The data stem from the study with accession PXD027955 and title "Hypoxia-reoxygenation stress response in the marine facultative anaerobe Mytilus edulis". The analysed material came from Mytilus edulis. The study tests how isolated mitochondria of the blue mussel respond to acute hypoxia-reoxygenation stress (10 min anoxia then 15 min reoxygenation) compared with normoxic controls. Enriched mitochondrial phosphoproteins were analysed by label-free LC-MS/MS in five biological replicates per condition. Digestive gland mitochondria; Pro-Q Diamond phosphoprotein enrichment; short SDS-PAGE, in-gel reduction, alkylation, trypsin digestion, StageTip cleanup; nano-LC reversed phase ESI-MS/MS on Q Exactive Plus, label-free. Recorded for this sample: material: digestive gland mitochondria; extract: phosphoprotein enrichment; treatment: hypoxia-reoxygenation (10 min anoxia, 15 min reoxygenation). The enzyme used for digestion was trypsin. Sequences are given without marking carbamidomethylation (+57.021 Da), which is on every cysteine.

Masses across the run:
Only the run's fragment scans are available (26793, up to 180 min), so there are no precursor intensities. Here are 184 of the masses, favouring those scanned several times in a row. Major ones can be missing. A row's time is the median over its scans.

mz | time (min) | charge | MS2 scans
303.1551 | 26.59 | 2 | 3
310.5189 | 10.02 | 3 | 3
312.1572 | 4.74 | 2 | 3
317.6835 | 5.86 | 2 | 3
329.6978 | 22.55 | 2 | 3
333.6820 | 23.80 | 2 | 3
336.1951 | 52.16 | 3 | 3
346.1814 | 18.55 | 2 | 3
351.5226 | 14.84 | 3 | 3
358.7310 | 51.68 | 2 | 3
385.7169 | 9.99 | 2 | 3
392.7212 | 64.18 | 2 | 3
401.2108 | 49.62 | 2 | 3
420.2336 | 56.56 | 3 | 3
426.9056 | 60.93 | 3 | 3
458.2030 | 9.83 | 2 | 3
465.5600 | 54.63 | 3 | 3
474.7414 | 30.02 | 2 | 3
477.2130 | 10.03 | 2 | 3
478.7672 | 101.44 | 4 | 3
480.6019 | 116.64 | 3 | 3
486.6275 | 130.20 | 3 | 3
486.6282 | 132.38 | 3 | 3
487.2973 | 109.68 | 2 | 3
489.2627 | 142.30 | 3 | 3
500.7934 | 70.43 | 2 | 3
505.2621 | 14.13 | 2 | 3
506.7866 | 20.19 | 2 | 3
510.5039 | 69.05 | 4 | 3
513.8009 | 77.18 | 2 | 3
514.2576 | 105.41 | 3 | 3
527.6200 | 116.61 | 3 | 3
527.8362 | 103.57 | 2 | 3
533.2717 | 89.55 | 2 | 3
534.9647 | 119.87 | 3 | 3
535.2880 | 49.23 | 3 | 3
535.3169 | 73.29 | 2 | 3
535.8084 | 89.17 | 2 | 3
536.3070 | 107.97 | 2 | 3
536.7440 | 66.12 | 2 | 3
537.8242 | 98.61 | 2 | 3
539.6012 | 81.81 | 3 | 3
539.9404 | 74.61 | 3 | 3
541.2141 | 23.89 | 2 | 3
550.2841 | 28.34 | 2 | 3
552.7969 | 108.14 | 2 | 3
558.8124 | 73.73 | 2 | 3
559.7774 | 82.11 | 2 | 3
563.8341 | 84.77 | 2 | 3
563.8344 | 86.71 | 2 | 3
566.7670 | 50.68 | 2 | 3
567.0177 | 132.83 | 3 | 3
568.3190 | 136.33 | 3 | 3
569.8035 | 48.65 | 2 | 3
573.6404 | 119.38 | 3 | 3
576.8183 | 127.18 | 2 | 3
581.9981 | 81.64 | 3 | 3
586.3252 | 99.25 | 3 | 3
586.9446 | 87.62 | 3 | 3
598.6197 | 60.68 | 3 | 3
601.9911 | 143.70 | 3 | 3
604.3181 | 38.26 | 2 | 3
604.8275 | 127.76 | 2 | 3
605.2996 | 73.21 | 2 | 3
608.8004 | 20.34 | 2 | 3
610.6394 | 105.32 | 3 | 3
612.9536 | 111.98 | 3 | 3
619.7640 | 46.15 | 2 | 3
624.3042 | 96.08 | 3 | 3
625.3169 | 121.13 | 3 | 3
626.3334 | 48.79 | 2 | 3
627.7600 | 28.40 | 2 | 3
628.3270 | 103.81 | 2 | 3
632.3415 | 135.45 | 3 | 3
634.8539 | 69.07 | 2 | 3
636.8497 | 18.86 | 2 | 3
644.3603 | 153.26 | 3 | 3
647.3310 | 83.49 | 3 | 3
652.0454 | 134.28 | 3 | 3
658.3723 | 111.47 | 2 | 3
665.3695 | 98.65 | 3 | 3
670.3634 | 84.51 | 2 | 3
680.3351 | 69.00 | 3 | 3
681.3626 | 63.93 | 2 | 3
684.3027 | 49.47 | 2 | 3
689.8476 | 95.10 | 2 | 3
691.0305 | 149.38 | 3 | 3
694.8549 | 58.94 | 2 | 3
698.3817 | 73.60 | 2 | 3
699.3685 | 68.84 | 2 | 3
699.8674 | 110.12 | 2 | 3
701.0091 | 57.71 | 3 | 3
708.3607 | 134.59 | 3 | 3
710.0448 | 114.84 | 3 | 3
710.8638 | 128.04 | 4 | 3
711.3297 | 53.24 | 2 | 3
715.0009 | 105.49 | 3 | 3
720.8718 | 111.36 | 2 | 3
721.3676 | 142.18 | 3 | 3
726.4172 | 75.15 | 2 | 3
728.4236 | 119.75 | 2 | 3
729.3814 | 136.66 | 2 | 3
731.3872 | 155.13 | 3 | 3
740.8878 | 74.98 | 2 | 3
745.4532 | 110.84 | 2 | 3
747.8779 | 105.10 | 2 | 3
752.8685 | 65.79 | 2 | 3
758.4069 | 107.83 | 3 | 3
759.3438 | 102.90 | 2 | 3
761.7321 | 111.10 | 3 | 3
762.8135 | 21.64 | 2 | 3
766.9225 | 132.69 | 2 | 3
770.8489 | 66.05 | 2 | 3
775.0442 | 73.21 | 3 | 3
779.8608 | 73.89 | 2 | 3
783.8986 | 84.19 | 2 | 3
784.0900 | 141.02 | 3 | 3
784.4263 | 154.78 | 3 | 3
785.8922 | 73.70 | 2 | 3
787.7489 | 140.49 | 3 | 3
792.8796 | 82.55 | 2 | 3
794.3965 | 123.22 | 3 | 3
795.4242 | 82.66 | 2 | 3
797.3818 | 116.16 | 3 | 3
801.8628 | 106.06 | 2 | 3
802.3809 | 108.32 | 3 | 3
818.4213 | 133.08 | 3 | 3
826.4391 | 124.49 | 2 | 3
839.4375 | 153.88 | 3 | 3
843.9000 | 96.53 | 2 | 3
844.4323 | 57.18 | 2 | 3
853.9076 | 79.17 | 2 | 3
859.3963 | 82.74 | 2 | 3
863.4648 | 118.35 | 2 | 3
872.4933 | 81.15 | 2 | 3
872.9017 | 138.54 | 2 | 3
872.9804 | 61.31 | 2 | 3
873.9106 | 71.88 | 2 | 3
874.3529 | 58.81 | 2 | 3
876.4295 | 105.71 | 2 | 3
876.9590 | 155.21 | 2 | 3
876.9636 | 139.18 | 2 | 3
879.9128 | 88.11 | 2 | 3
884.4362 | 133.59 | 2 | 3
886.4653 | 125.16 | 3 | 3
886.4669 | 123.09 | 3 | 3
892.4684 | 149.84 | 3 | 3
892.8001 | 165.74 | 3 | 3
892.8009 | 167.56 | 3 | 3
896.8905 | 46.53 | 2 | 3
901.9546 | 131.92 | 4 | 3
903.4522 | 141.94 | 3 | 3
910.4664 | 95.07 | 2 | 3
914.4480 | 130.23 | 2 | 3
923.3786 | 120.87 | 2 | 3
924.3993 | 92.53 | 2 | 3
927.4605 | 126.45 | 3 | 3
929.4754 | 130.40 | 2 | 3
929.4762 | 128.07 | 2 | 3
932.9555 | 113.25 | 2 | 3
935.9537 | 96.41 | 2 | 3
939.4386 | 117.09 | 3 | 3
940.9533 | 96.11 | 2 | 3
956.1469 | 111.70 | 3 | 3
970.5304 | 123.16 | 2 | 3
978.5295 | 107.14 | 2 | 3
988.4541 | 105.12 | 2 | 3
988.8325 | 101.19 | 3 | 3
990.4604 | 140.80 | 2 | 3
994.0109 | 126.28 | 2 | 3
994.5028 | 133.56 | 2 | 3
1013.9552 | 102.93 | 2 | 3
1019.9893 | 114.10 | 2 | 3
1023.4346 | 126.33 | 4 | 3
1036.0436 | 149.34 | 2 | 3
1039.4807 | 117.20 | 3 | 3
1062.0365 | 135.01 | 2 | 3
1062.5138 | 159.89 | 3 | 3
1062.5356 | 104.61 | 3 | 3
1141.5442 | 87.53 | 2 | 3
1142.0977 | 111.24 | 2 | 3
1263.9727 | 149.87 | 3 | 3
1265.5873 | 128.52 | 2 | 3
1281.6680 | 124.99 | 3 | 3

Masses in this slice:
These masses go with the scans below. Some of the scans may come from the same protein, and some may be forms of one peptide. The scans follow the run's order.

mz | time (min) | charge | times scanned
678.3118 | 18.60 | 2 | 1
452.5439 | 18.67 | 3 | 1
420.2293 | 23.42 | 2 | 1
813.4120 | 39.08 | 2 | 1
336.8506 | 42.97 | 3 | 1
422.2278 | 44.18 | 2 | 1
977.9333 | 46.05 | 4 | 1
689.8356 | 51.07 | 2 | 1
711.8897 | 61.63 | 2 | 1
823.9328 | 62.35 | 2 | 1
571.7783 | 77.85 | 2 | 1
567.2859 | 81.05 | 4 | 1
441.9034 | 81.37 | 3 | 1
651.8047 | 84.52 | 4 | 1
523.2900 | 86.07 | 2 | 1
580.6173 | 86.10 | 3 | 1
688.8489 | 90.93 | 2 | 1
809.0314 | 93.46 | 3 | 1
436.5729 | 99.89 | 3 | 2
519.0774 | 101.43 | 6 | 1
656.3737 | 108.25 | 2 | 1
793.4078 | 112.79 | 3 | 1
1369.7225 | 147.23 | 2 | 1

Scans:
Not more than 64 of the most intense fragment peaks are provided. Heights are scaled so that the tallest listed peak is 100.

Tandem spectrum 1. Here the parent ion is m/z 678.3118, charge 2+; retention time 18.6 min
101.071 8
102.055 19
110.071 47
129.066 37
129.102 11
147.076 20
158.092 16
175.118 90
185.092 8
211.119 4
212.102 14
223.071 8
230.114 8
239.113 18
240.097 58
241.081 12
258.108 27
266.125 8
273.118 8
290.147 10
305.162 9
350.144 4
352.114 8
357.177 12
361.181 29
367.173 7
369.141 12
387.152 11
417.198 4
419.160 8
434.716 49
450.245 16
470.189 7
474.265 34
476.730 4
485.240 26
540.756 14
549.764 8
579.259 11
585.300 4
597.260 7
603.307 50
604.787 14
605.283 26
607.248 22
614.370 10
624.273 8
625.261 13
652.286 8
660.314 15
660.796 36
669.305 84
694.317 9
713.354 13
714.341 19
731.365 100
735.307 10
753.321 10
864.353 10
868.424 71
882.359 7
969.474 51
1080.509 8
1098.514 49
Possible peptides:
1) EQETHQELADR [99%]
From: Small ribosomal subunit protein uS5m (MEDL_46201, A0A8S3TQ55)
Peak labels:
101.071: imm(Q)
102.055: a1
110.071: imm(H)
158.092: y1-NH3
175.118: y1
211.119: internal TH-CO
230.114: a2
239.113: internal TH
240.097: b2-H2O
241.081: b2-NH3
258.108: b2
266.125: internal HQ
273.118: y2-NH3
290.147: y2
361.181: y3
367.173: internal THQ
369.141: b3-H2O
387.152: b3
434.716: y7²⁺
470.189: b4-H2O
474.265: y4
476.730: y8-NH3²⁺
485.240: y8²⁺
540.756: y9-H2O²⁺
549.764: y9²⁺
585.300: y5-H2O
597.260: a5
603.307: y5
604.787: y10-H2O²⁺
605.283: y10-NH3²⁺
607.248: b5-H2O
625.261: b5
669.305: parent-H2O²⁺
713.354: y6-H2O
714.341: y6-NH3
731.365: y6
735.307: b6-H2O
753.321: b6
864.353: b7-H2O
868.424: y7
882.359: b7
969.474: y8
1080.509: y9-H2O
1098.514: y9

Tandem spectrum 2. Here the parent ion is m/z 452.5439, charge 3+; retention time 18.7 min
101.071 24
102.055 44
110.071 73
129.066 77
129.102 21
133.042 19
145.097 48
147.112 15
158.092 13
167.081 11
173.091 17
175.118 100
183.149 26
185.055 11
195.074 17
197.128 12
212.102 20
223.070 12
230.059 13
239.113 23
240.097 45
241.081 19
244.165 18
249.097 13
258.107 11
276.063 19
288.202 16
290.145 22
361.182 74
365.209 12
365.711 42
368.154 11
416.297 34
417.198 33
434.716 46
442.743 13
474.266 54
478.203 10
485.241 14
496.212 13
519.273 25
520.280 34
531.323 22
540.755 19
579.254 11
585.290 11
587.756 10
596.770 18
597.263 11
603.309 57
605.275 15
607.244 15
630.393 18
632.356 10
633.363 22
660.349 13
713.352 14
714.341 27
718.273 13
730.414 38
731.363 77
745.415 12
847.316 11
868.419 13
The same neutral mass as scan 1, in a different charge state and at about the same time. Recurring here: scan 1's y2, y3, y4, y5, y6, y7, y7²⁺ and y8²⁺.
Possible peptides:
1) EQETHQELADR [99%]
From: Small ribosomal subunit protein uS5m (MEDL_46201, A0A8S3TQ55)
Peak labels:
101.071: imm(Q)
102.055: a1
110.071: imm(H)
158.092: y1-NH3
175.118: y1
239.113: internal TH
240.097: b2-H2O
241.081: b2-NH3
258.107: b2
290.145: y2
361.182: y3
368.154: b6-H2O²⁺
434.716: y7²⁺
474.266: y4
485.241: y8²⁺
496.212: internal QETH
540.755: y9-H2O²⁺
603.309: y5
605.275: y10-NH3²⁺
607.244: b5-H2O
713.352: y6-H2O
714.341: y6-NH3
731.363: y6
868.419: y7

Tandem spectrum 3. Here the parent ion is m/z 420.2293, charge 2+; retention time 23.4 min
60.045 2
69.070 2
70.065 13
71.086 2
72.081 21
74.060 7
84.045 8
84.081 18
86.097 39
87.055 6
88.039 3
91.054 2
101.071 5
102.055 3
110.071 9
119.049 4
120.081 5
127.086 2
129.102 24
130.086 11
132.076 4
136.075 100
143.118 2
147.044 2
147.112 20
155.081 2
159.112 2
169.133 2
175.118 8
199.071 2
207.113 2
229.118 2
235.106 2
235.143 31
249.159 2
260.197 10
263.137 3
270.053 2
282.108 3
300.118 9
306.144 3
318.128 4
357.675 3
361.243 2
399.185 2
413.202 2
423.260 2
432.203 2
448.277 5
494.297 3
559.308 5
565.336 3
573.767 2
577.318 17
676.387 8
Possible peptides:
1) YVESTIK [98%]
From: Cytochrome P450 (MEDL_37324, A0A8S3SZS5)
Peak labels:
60.045: imm(S)
72.081: imm(V)
74.060: imm(T)
84.045: imm(E-H2O)
84.081: imm(K-NH3)
86.097: imm(L/I)
102.055: imm(E)
129.102: y1-H2O
130.086: y1-NH3
136.075: imm(Y)
147.112: y1
229.118: internal VE
235.143: a2
260.197: y2
263.137: b2
300.118: internal EST-H2O
318.128: internal EST
361.243: y3
448.277: y4
559.308: y5-H2O
577.318: y5
676.387: y6

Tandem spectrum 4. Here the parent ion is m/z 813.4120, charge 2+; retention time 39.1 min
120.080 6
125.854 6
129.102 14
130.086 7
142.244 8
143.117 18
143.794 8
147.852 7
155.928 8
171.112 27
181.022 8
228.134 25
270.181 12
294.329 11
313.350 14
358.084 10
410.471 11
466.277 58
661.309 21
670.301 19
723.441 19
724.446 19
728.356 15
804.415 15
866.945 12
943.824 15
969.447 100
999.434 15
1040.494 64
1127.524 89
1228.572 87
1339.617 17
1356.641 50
Possible peptides:
1) GIVQTSAGTTEDYRK [99%]
From: Coiled-coil domain-containing protein 51 (MEDL_66213, A0A8S3VBE9)
Peak labels:
129.102: y1-H2O
130.086: y1-NH3
143.117: a2
171.112: b2
228.134: internal VQ
270.181: b3
466.277: y3
670.301: y12-NH3²⁺
728.356: y13²⁺
804.415: parent-H2O²⁺
969.447: y8
1040.494: y9
1127.524: y10
1228.572: y11
1339.617: y12-NH3
1356.641: y12

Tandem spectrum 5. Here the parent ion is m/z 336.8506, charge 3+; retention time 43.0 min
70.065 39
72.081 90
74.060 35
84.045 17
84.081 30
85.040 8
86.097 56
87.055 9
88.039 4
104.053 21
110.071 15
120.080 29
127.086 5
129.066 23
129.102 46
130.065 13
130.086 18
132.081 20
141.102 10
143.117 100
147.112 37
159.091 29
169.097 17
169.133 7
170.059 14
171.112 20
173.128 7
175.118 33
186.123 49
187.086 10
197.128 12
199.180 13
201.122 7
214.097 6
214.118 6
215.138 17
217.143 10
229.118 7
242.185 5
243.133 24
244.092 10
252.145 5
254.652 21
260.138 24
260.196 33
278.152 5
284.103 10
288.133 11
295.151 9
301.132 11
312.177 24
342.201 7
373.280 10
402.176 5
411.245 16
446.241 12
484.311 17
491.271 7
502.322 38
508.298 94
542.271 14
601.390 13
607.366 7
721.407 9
Possible peptides:
1) TWNVPVHR [99%]
From: O-acyltransferase (MEDL_22412, A0A8S3RTR6)
Peak labels:
70.065: imm(P)
72.081: imm(V)
74.060: a1
87.055: imm(N)
110.071: imm(H)
159.091: imm(W)
175.118: y1
254.652: y4²⁺
260.138: a2
288.133: b2
295.151: y2-NH3
312.177: y2
402.176: b3
411.245: y3
491.271: y4-NH3
508.298: y4
607.366: y5
721.407: y6

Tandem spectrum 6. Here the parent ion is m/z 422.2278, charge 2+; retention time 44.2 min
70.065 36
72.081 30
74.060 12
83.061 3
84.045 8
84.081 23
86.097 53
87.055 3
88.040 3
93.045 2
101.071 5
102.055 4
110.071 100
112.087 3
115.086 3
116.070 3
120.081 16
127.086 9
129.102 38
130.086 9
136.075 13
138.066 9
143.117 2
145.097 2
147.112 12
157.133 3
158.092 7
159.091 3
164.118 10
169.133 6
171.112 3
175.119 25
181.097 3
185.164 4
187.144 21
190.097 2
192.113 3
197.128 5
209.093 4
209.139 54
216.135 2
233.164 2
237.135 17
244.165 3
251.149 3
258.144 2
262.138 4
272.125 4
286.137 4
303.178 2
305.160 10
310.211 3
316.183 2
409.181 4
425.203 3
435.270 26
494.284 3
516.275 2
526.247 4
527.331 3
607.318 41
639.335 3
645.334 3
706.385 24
Possible peptides:
1) HVGDIFR [95%]
From: Chromo domain-containing protein (MEDL_31386, A0A8S3SLG9)
Peak labels:
72.081: imm(V)
86.097: imm(L/I)
88.040: imm(D)
110.071: imm(H)
112.087: imm(R-NH3)
120.081: imm(F)
158.092: y1-NH3
175.119: y1
209.139: a2
237.135: b2
272.125: internal VGD
286.137: internal GDI
305.160: y2-NH3
409.181: b4
435.270: y3
607.318: y5
706.385: y6

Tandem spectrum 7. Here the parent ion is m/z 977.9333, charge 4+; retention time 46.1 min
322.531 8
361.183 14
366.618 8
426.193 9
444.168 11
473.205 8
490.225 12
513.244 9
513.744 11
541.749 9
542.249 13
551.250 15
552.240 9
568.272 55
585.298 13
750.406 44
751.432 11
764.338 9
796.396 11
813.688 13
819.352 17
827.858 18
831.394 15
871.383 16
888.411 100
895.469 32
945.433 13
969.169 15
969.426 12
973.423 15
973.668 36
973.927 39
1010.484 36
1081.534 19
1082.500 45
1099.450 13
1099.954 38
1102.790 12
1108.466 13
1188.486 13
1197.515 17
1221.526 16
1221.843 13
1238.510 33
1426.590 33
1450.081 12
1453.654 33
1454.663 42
Possible peptides:
1) KLDNNPNVDAQEDQKDNNAEEVNDDGHGNQVEDAR as its M+2 isotope [85%]
2) anything else [15%]
From: Uncharacterized protein (MEDL_8037, A0A8S3Q7S3)
Peak labels:
361.183: y3
444.168: internal DAQE
473.205: y4-NH3
490.225: y4
513.244: y9²⁺
513.744: y9²⁺ 13C
541.749: y10²⁺
542.249: y10²⁺ 13C
552.240: y15³⁺
568.272: b5-NH3
585.298: b5
796.396: b7
819.352: y15-NH3²⁺
827.858: y15²⁺
831.394: y7
871.383: y8-NH3
888.411: y8
895.469: b8
1010.484: b9
1081.534: b10
1082.500: y10
1099.450: y20²⁺
1099.954: y20²⁺ 13C
1197.515: y11
1426.590: y13
1453.654: b13
1454.663: b13 13C

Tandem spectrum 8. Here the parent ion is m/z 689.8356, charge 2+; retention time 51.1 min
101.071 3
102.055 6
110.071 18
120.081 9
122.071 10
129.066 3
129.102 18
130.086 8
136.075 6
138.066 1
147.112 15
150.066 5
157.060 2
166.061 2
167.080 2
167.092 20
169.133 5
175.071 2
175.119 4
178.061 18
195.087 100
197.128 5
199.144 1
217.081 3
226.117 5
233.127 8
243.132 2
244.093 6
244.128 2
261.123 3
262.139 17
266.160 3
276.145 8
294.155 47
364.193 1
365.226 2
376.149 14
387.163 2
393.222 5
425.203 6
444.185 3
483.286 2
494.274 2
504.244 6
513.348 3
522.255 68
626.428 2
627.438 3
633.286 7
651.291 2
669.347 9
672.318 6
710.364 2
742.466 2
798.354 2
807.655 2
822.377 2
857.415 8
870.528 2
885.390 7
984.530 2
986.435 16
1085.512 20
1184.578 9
Possible peptides:
1) GHVVTSFEPYDK [99%]
From: CTSL (MEDL_26167, A0A8S3RUK0)
Peak labels:
102.055: imm(E)
110.071: imm(H)
120.081: imm(F)
129.102: y1-H2O
130.086: y1-NH3
136.075: imm(Y)
147.112: y1
167.092: a2
195.087: b2
199.144: internal VV
233.127: internal PY-CO
244.128: y2-H2O
261.123: internal PY
262.139: y2
266.160: a3
276.145: b3-H2O
294.155: b3
365.226: a4
376.149: internal PYD
393.222: b4
425.203: y3
494.274: b5
504.244: y4-H2O
522.255: y4
633.286: y5-H2O
651.291: y5
710.364: b7-H2O
798.354: y6
857.415: b8
885.390: y7
986.435: y8
1085.512: y9
1184.578: y10

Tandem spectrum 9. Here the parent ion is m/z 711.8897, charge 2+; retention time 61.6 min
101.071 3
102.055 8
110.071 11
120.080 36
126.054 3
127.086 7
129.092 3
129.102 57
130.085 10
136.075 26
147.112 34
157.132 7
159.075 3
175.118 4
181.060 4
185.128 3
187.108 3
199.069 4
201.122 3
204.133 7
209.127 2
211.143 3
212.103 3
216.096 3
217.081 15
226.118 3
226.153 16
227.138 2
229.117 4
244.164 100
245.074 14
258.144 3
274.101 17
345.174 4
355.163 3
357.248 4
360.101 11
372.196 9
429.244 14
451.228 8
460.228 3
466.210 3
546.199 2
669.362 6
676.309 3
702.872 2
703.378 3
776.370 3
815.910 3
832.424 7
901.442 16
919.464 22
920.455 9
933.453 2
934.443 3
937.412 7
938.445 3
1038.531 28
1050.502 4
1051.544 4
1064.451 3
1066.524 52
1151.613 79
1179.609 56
Possible peptides:
1) SQRPVTYSFLPK [99%]
From: COX assembly mitochondrial protein (MEDL_696, A0A8S3PNI6)
Peak labels:
101.071: imm(Q)
120.080: imm(F)
129.102: y1-H2O
130.085: y1-NH3
136.075: imm(Y)
147.112: y1
199.069: b2-NH3
201.122: internal VT
211.143: internal LP
216.096: b2
226.153: y2-H2O
227.138: y2-NH3
244.164: y2
357.248: y3
372.196: b3
451.228: b8-H2O²⁺
460.228: b8²⁺
669.362: b6
702.872: parent-H2O²⁺
703.378: parent-NH3²⁺
832.424: b7
901.442: b8-H2O
919.464: b8
1038.531: a9
1066.524: b9
1151.613: a10
1179.609: b10

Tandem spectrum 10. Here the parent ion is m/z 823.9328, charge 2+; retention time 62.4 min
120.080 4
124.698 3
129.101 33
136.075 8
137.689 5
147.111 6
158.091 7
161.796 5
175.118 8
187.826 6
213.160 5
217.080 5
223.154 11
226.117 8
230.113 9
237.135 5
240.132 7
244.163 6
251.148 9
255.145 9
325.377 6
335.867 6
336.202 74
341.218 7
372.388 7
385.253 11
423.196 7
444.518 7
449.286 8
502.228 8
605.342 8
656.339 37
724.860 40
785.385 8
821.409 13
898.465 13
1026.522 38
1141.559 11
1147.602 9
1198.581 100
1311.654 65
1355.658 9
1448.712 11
Possible peptides:
1) VVHLGDQLEGVNNPR [99%]
From: Exocyst complex component 5 (MEDL_68057, A0A8S3VND3)
Peak labels:
158.091: y1-NH3
175.118: y1
223.154: internal HL-CO
237.135: internal VH
251.148: internal HL
255.145: y2-NH3
336.202: b3
423.196: internal HLGD
449.286: b4
656.339: y6
724.860: y13²⁺
785.385: y7
898.465: y8
1026.522: y9
1141.559: y10
1147.602: b11
1198.581: y11
1311.654: y12
1448.712: y13

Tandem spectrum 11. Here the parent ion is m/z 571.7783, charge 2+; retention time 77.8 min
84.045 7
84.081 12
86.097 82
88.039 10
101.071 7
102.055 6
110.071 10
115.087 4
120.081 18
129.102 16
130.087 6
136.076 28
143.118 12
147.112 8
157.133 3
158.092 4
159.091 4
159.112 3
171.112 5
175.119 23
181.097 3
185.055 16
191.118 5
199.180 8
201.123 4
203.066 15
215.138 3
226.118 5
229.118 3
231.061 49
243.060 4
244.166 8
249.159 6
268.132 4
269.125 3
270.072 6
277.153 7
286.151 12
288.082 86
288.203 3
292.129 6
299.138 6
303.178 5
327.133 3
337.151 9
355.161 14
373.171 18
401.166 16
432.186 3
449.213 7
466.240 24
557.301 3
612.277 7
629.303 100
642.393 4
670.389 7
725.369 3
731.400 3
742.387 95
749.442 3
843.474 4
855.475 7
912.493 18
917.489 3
Possible peptides:
1) DDGLIYYQR [99%]
From: Alpha/beta hydrolase fold-3 domain-containing protein (MEDL_12315, A0A8S3QRD0)
Peak labels:
84.045: imm(Q-NH3)
86.097: imm(L/I)
88.039: a1
101.071: imm(Q)
136.076: imm(Y)
143.118: internal GL-CO
158.092: y1-NH3
171.112: internal GL
175.119: y1
203.066: a2
231.061: b2
249.159: internal IY-CO
270.072: b3-H2O
277.153: internal IY
286.151: y2-NH3
288.082: b3
292.129: internal YQ
299.138: internal YY-CO
303.178: y2
327.133: internal YY
373.171: a4
401.166: b4
449.213: y3-NH3
466.240: y3
612.277: y4-NH3
629.303: y4
742.387: y5
855.475: y6
912.493: y7

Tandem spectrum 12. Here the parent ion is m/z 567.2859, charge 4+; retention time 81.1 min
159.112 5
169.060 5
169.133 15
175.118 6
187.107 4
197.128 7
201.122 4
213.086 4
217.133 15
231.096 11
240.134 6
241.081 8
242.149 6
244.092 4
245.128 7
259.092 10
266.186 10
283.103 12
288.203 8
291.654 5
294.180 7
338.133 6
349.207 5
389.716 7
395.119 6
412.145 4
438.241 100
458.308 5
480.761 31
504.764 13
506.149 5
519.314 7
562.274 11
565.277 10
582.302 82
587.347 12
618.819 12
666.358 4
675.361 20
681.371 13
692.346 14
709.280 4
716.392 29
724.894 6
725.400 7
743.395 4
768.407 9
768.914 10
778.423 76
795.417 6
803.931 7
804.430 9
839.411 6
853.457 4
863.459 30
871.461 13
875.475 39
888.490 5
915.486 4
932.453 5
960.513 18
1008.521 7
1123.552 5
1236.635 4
Possible peptides: not identified

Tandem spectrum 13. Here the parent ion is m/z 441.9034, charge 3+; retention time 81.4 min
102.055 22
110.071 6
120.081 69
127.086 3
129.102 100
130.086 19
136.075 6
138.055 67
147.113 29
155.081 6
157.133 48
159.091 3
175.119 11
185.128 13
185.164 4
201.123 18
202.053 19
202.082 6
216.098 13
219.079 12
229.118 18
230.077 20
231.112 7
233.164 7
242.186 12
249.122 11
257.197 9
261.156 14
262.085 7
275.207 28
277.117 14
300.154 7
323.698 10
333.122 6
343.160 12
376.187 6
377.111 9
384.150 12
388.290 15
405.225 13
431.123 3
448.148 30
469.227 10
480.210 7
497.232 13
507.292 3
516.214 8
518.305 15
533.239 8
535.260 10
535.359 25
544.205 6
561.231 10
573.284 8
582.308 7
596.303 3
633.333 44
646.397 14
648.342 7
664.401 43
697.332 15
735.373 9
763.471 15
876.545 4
Possible peptides:
1) AM(ox)NDLVEFLKK [99%]
From: Alpha/beta hydrolase fold-3 domain-containing protein (MEDL_12315, A0A8S3QRD0)
Peak labels:
102.055: imm(E)
120.081: imm(F)
129.102: y1-H2O
130.086: y1-NH3
147.113: y1
155.081: b2-CH4SO
219.079: b2
257.197: y2-H2O
275.207: y2
323.698: y5-H2O²⁺
333.122: b3
343.160: internal NDL
376.187: internal VEF
377.111: internal M(ox)ND
384.150: b4-CH4SO
388.290: y3
431.123: b4-NH3
448.148: b4
497.232: b5-CH4SO
533.239: a5
535.359: y4
544.205: b5-NH3
561.231: b5
596.303: b6-CH4SO
664.401: y5
763.471: y6
876.545: y7

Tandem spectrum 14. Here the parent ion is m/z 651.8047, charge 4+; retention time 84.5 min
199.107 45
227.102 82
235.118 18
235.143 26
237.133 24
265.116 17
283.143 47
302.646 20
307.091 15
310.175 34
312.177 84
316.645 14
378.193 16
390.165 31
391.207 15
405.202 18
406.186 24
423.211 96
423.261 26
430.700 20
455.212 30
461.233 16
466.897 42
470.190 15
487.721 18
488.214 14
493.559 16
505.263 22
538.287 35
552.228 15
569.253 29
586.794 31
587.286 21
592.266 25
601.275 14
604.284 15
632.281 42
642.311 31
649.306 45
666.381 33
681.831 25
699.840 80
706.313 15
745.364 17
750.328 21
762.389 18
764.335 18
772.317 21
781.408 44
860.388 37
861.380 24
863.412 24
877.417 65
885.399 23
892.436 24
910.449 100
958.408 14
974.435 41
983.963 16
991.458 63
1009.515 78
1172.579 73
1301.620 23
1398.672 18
Possible peptides: unassigned

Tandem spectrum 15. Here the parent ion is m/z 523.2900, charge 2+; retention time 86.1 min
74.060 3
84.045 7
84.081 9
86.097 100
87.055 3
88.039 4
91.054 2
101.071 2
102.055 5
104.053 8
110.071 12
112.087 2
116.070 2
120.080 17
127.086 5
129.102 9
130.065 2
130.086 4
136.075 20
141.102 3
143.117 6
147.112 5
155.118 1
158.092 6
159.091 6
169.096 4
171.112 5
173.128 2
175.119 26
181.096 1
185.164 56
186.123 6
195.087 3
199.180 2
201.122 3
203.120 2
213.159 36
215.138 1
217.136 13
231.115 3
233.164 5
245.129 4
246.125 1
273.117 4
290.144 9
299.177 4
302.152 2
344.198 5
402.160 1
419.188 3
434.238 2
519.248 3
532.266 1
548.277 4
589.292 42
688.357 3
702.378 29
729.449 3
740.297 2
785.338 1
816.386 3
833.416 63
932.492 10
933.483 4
Possible peptides:
1) IVMLGLEDR [99%]
From: GDAP1 (MEDL_21237, A0A8S3RJJ6)
Peak labels:
84.045: imm(E-H2O)
86.097: imm(L/I)
88.039: imm(D)
102.055: imm(E)
104.053: imm(M)
112.087: imm(R-NH3)
143.117: internal LG-CO
158.092: y1-NH3
171.112: internal LG
175.119: y1
185.164: a2
203.120: internal VM-CO
213.159: b2
217.136: internal ML-CO
231.115: internal VM
245.129: internal ML
273.117: y2-NH3
290.144: y2
302.152: internal MLG
344.198: b3
402.160: y3-NH3
419.188: y3
532.266: y4
589.292: y5
702.378: y6
816.386: y7-NH3
833.416: y7
932.492: y8

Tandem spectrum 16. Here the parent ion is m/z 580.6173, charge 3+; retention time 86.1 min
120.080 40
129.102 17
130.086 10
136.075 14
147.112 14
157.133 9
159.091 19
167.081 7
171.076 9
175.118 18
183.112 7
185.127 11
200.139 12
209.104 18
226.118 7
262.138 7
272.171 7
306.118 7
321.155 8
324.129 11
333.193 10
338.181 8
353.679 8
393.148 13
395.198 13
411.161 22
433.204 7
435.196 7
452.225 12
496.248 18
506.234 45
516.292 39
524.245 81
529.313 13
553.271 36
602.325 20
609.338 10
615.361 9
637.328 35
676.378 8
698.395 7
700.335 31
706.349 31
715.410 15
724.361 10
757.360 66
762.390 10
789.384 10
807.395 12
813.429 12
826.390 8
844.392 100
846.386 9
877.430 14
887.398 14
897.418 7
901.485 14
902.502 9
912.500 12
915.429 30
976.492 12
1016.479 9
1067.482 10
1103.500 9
Possible peptides:
1) HADSLLSTASGFTNYR [99%]
From: O-acyltransferase (MEDL_22412, A0A8S3RTR6)
Peak labels:
120.080: imm(F)
136.075: imm(Y)
175.118: y1
209.104: b2
306.118: b3-H2O
321.155: y2-NH3
324.129: b3
338.181: y2
353.679: b7-H2O²⁺
393.148: b4-H2O
411.161: b4
435.196: y3-NH3
452.225: y3
496.248: a5
506.234: b5-H2O
524.245: b5
553.271: y4
609.338: a6
637.328: b6
700.335: y5
706.349: b7-H2O
724.361: b7
757.360: y6
807.395: b8-H2O
826.390: y7-H2O
844.392: y7
897.418: y8-H2O
915.429: y8
1016.479: y9
1103.500: y10

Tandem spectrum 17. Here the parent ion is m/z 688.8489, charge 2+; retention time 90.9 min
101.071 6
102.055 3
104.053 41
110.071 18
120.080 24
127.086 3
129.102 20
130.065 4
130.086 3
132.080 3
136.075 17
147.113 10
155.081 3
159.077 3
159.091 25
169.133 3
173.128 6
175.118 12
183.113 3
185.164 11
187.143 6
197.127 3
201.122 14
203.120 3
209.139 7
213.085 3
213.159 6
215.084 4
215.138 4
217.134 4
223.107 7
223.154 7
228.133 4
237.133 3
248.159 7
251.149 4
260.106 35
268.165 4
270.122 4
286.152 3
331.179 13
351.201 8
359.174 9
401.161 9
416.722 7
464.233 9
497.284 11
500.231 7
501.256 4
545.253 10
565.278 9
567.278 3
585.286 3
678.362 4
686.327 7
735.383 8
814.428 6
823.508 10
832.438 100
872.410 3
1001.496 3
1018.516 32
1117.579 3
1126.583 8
Possible peptides:
1) AGMVWPGLTSETK [99%]
From: Small ribosomal subunit protein uS5m (MEDL_46201, A0A8S3TQ55)
Peak labels:
101.071: a2
102.055: imm(E)
104.053: imm(M)
127.086: internal PG-CO
129.102: y1-H2O
130.086: y1-NH3
147.113: y1
155.081: internal PG
159.091: imm(W)
187.143: internal LT-CO
197.127: internal LT-H2O
215.138: internal LT
248.159: y2
260.106: b3
268.165: internal PGL
286.152: internal VW
331.179: a4
359.174: b4
416.722: y8²⁺
464.233: y4
545.253: b5
565.278: y5
585.286: internal PGLTSE
678.362: y6
735.383: y7
814.428: y8-H2O
832.438: y8
1001.496: y9-NH3
1018.516: y9
1117.579: y10

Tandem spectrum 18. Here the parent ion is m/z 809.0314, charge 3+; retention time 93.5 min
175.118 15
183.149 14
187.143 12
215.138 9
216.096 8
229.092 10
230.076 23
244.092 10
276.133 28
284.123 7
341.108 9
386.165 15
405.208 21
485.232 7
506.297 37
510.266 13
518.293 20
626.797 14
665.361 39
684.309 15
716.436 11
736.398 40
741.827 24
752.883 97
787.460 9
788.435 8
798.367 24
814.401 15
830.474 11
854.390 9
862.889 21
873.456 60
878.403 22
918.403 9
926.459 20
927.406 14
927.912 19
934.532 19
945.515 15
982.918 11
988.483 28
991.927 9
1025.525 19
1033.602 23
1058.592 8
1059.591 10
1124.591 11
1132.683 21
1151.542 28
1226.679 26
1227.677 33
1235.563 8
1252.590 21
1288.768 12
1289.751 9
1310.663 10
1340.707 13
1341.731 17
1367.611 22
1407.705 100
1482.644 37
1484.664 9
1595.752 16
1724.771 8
Possible peptides:
1) ITNNEEEIDDTYDHAFLTER [99%]
From: IRS-type PTB domain-containing protein (MEDL_20994, A0A8S3RFC9)
Peak labels:
175.118: y1
187.143: a2
215.138: b2
216.096: internal TN
229.092: internal NN
244.092: internal NE
405.208: y3
518.293: y4
626.797: y10²⁺
665.361: y5
684.309: y11²⁺
736.398: y6
741.827: y12²⁺
798.367: y13²⁺
862.889: y14²⁺
873.456: y7
918.403: y15-H2O²⁺
927.406: y15²⁺
927.912: y15²⁺ 13C
982.918: y16-H2O²⁺
988.483: y8
991.927: y16²⁺
1151.542: y9
1235.563: y10-NH3
1252.590: y10
1367.611: y11
1482.644: y12
1724.771: y14

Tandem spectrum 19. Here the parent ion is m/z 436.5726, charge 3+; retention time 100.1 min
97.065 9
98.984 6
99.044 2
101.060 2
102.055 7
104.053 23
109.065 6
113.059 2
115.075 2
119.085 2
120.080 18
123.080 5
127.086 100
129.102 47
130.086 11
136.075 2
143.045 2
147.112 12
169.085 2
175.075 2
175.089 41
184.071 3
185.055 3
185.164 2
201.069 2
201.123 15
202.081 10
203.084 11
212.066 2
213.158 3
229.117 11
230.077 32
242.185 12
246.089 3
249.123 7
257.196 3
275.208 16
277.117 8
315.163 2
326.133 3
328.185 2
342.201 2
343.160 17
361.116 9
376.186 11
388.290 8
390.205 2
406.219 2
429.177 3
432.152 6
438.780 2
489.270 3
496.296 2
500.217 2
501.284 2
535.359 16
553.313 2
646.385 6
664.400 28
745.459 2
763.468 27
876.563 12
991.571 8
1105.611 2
Against scan 13, the neutral mass is about 15.99 Da lighter. Recurring here: that scan's y1, y2, y3, y4, y5 and y6. Moved by the same mass: that scan's b2 to 203.084, b4 to 432.152.
Possible peptides:
1) AMNDLVEFLKK [99%]
From: Alpha/beta hydrolase fold-3 domain-containing protein (MEDL_12315, A0A8S3QRD0)
Peak labels:
102.055: imm(E)
104.053: imm(M)
120.080: imm(F)
129.102: y1-H2O
130.086: y1-NH3
147.112: y1
175.089: a2
185.164: internal LV-CO
201.123: internal DL-CO
202.081: internal ND-CO
203.084: b2
213.158: internal LV
229.117: internal DL
230.077: internal ND
242.185: internal LK
246.089: internal MN
249.123: internal EF-CO
257.196: y2-H2O
275.208: y2
277.117: internal EF
328.185: internal DLV
342.201: internal LVE
343.160: internal NDL
361.116: internal MND
376.186: internal VEF
388.290: y3
432.152: b4
438.780: y7²⁺
489.270: internal LVEF
496.296: y8²⁺
535.359: y4
553.313: y9²⁺
646.385: y5-H2O
664.400: y5
745.459: y6-H2O
763.468: y6
991.571: y8
1105.611: y9

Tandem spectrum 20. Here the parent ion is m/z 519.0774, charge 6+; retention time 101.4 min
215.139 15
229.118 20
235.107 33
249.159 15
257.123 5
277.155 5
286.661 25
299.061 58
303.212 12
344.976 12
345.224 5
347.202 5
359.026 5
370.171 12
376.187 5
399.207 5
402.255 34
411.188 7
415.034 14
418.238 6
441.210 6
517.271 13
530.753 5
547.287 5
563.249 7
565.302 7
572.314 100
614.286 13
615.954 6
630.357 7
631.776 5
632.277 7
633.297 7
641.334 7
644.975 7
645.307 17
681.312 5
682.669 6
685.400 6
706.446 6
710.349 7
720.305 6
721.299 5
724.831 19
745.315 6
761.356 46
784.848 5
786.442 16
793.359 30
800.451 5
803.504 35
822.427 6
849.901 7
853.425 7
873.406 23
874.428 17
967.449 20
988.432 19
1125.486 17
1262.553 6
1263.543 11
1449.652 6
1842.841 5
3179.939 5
Possible peptides:
1) IDFSCPSGQAISFIHSVHHDYYEDRK as its M+1 isotope [98%]
From: Dermatopontin (MEDL_51546, A0A8S3U5T7)
Peak labels:
229.118: b2
257.123: internal GQA
303.212: y2
370.171: internal PSGQ
376.187: b3
418.238: y3
441.210: internal PSGQA
547.287: y4
563.249: y8²⁺
615.954: y14³⁺
631.776: y9²⁺
632.277: y9²⁺ 13C
644.975: y15³⁺
645.307: y15³⁺ 13C
681.312: y10²⁺
682.669: y16³⁺
710.349: y5
720.305: b6
724.831: y11²⁺
784.848: y12-NH3²⁺
793.359: y12²⁺
849.901: y13²⁺
873.406: y6
988.432: y7
1125.486: y8
1262.553: y9
1263.543: b12

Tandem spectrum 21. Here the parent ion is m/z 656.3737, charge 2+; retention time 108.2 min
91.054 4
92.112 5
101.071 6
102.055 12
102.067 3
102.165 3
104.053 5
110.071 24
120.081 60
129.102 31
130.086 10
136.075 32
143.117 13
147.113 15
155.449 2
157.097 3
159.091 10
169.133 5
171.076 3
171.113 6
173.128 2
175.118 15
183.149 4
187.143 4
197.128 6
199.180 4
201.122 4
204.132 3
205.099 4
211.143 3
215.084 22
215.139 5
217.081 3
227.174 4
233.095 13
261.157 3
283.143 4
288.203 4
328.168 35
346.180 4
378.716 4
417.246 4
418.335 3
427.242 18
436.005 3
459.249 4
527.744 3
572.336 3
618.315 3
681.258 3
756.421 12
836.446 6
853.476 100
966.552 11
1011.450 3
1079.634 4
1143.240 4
Possible peptides:
1) MTILPPLEEIR [99%]
From: alanine transaminase (MEDL_62192, A0A8S3V8P9)
Peak labels:
102.055: imm(E)
104.053: imm(M)
175.118: y1
183.149: internal LP-CO
187.143: internal TI-CO
197.128: internal TI-H2O
199.180: internal IL-CO
205.099: a2
211.143: internal LP
215.084: b2-H2O
215.139: internal TI
227.174: internal IL
233.095: b2
288.203: y2
328.168: b3-H2O
346.180: b3
378.716: y6²⁺
417.246: y3
427.242: y7²⁺
756.421: y6
836.446: y7-NH3
853.476: y7
966.552: y8
1079.634: y9

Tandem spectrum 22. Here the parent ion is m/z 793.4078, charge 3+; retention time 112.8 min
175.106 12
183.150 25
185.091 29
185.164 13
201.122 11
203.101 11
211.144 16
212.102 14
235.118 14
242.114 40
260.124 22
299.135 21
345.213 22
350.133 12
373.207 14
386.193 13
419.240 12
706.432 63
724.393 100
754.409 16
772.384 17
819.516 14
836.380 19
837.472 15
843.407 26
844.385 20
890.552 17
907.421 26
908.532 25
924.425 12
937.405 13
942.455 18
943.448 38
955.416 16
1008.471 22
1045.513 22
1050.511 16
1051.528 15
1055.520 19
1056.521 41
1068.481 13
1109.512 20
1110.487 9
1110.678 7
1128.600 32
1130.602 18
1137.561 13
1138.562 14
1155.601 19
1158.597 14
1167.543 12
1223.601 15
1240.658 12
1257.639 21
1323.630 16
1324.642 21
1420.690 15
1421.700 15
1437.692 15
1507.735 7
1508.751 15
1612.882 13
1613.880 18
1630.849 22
Possible peptides:
1) ASASVGPISVAIDASHQ(deam)SFQLYK as its M+1 isotope [30%]
2) ASASVGPISVAIDASHQSFQ(deam)LYK as its M+1 isotope [20%]
3) ASASVGPISVAIDASHQSFQLYK as its M+2 isotope [10%]
4) anything else [40%]
From: CTSL (MEDL_26167, A0A8S3RUK0), if the peptide is right
Peak labels (best match):
212.102: b3-H2O
299.135: b4-H2O
1051.528: y8
1138.562: y9
1420.690: y12-NH3
1421.700: y12-NH3 13C
1508.751: y13

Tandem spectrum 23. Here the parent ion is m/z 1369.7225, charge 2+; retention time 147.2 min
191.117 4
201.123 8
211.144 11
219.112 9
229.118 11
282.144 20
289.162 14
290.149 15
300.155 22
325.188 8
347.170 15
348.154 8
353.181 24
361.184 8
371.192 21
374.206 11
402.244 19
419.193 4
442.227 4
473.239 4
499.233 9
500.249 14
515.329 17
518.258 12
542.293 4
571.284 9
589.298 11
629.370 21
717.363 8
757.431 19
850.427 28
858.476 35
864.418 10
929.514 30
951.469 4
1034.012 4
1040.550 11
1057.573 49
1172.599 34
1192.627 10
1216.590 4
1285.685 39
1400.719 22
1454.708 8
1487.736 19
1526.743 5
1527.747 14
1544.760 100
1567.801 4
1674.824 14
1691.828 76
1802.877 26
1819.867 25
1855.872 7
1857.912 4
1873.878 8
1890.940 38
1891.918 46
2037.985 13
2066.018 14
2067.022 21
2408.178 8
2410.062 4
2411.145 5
Possible peptides:
1) ISVPIYPCLQLFDLQTPSYIENK [90%]
From: Alpha/beta hydrolase fold-3 domain-containing protein (MEDL_12315, A0A8S3QRD0)
Peak labels:
201.123: b2
850.427: y7
951.469: y8
1192.627: y10
1454.708: y12
1567.801: y13
2066.018: y17
2067.022: y17 13C

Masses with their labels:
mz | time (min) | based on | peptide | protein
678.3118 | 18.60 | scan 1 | EQETHQELADR | Small ribosomal subunit protein uS5m (A0A8S3TQ55)
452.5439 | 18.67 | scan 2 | EQETHQELADR | Small ribosomal subunit protein uS5m (A0A8S3TQ55)
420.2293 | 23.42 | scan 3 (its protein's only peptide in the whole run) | YVESTIK | Cytochrome P450 (A0A8S3SZS5) (rests on one peptide)
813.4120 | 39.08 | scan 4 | GIVQTSAGTTEDYRK | Coiled-coil domain-containing protein 51 (A0A8S3VBE9)
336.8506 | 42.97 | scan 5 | TWNVPVHR | O-acyltransferase (A0A8S3RTR6)
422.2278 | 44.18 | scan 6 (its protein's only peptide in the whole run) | HVGDIFR | Chromo domain-containing protein (A0A8S3SLG9) (rests on one peptide)
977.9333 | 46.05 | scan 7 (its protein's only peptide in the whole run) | KLDNNPNVDAQEDQKDNNAEEVNDDGHGNQVEDAR as its M+2 isotope | Uncharacterized protein (A0A8S3Q7S3) (rests on one peptide)
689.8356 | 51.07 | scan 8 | GHVVTSFEPYDK | CTSL (A0A8S3RUK0)
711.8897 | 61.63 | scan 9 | SQRPVTYSFLPK | COX assembly mitochondrial protein (A0A8S3PNI6)
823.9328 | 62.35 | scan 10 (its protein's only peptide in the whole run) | VVHLGDQLEGVNNPR | Exocyst complex component 5 (A0A8S3VND3) (rests on one peptide)
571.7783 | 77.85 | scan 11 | DDGLIYYQR | Alpha/beta hydrolase fold-3 domain-containing protein (A0A8S3QRD0)
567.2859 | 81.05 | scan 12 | unknown | -
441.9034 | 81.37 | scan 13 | AM(ox)NDLVEFLKK | Alpha/beta hydrolase fold-3 domain-containing protein (A0A8S3QRD0)
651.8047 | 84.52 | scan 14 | unknown | -
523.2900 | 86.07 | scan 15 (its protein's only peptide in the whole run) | IVMLGLEDR | GDAP1 (A0A8S3RJJ6) (rests on one peptide)
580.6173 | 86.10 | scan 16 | HADSLLSTASGFTNYR | O-acyltransferase (A0A8S3RTR6)
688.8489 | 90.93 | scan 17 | AGMVWPGLTSETK | Small ribosomal subunit protein uS5m (A0A8S3TQ55)
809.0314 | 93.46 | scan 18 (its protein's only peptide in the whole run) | ITNNEEEIDDTYDHAFLTER | IRS-type PTB domain-containing protein (A0A8S3RFC9) (rests on one peptide)
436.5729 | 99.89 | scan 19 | AMNDLVEFLKK | Alpha/beta hydrolase fold-3 domain-containing protein (A0A8S3QRD0)
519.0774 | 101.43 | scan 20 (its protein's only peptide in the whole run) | IDFSCPSGQAISFIHSVHHDYYEDRK as its M+1 isotope | Dermatopontin (A0A8S3U5T7) (rests on one peptide)
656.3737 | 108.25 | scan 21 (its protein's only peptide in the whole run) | MTILPPLEEIR | alanine transaminase (A0A8S3V8P9) (rests on one peptide)
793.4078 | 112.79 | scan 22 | ASASVGPISVAIDASHQ(deam)SFQLYK as its M+1 isotope (only a guess) | CTSL (A0A8S3RUK0), if the peptide is right
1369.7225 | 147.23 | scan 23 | ISVPIYPCLQLFDLQTPSYIENK | Alpha/beta hydrolase fold-3 domain-containing protein (A0A8S3QRD0)

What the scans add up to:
- Scans 1, 2 and 17: 2 peptides of Small ribosomal subunit protein uS5m (MEDL_46201, A0A8S3TQ55). These scans cover residues 91-103 and 308-318 of its 420 residues.
- Scans 5 and 16: 2 peptides of O-acyltransferase (MEDL_22412, A0A8S3RTR6). These scans cover residues 116-131 and 432-439 of its 542 residues.
- Scans 11, 13, 19 and 23: 3 peptides of Alpha/beta hydrolase fold-3 domain-containing protein (MEDL_12315, A0A8S3QRD0). These scans cover residues 249-271, 390-398 and 434-444 of its 446 residues.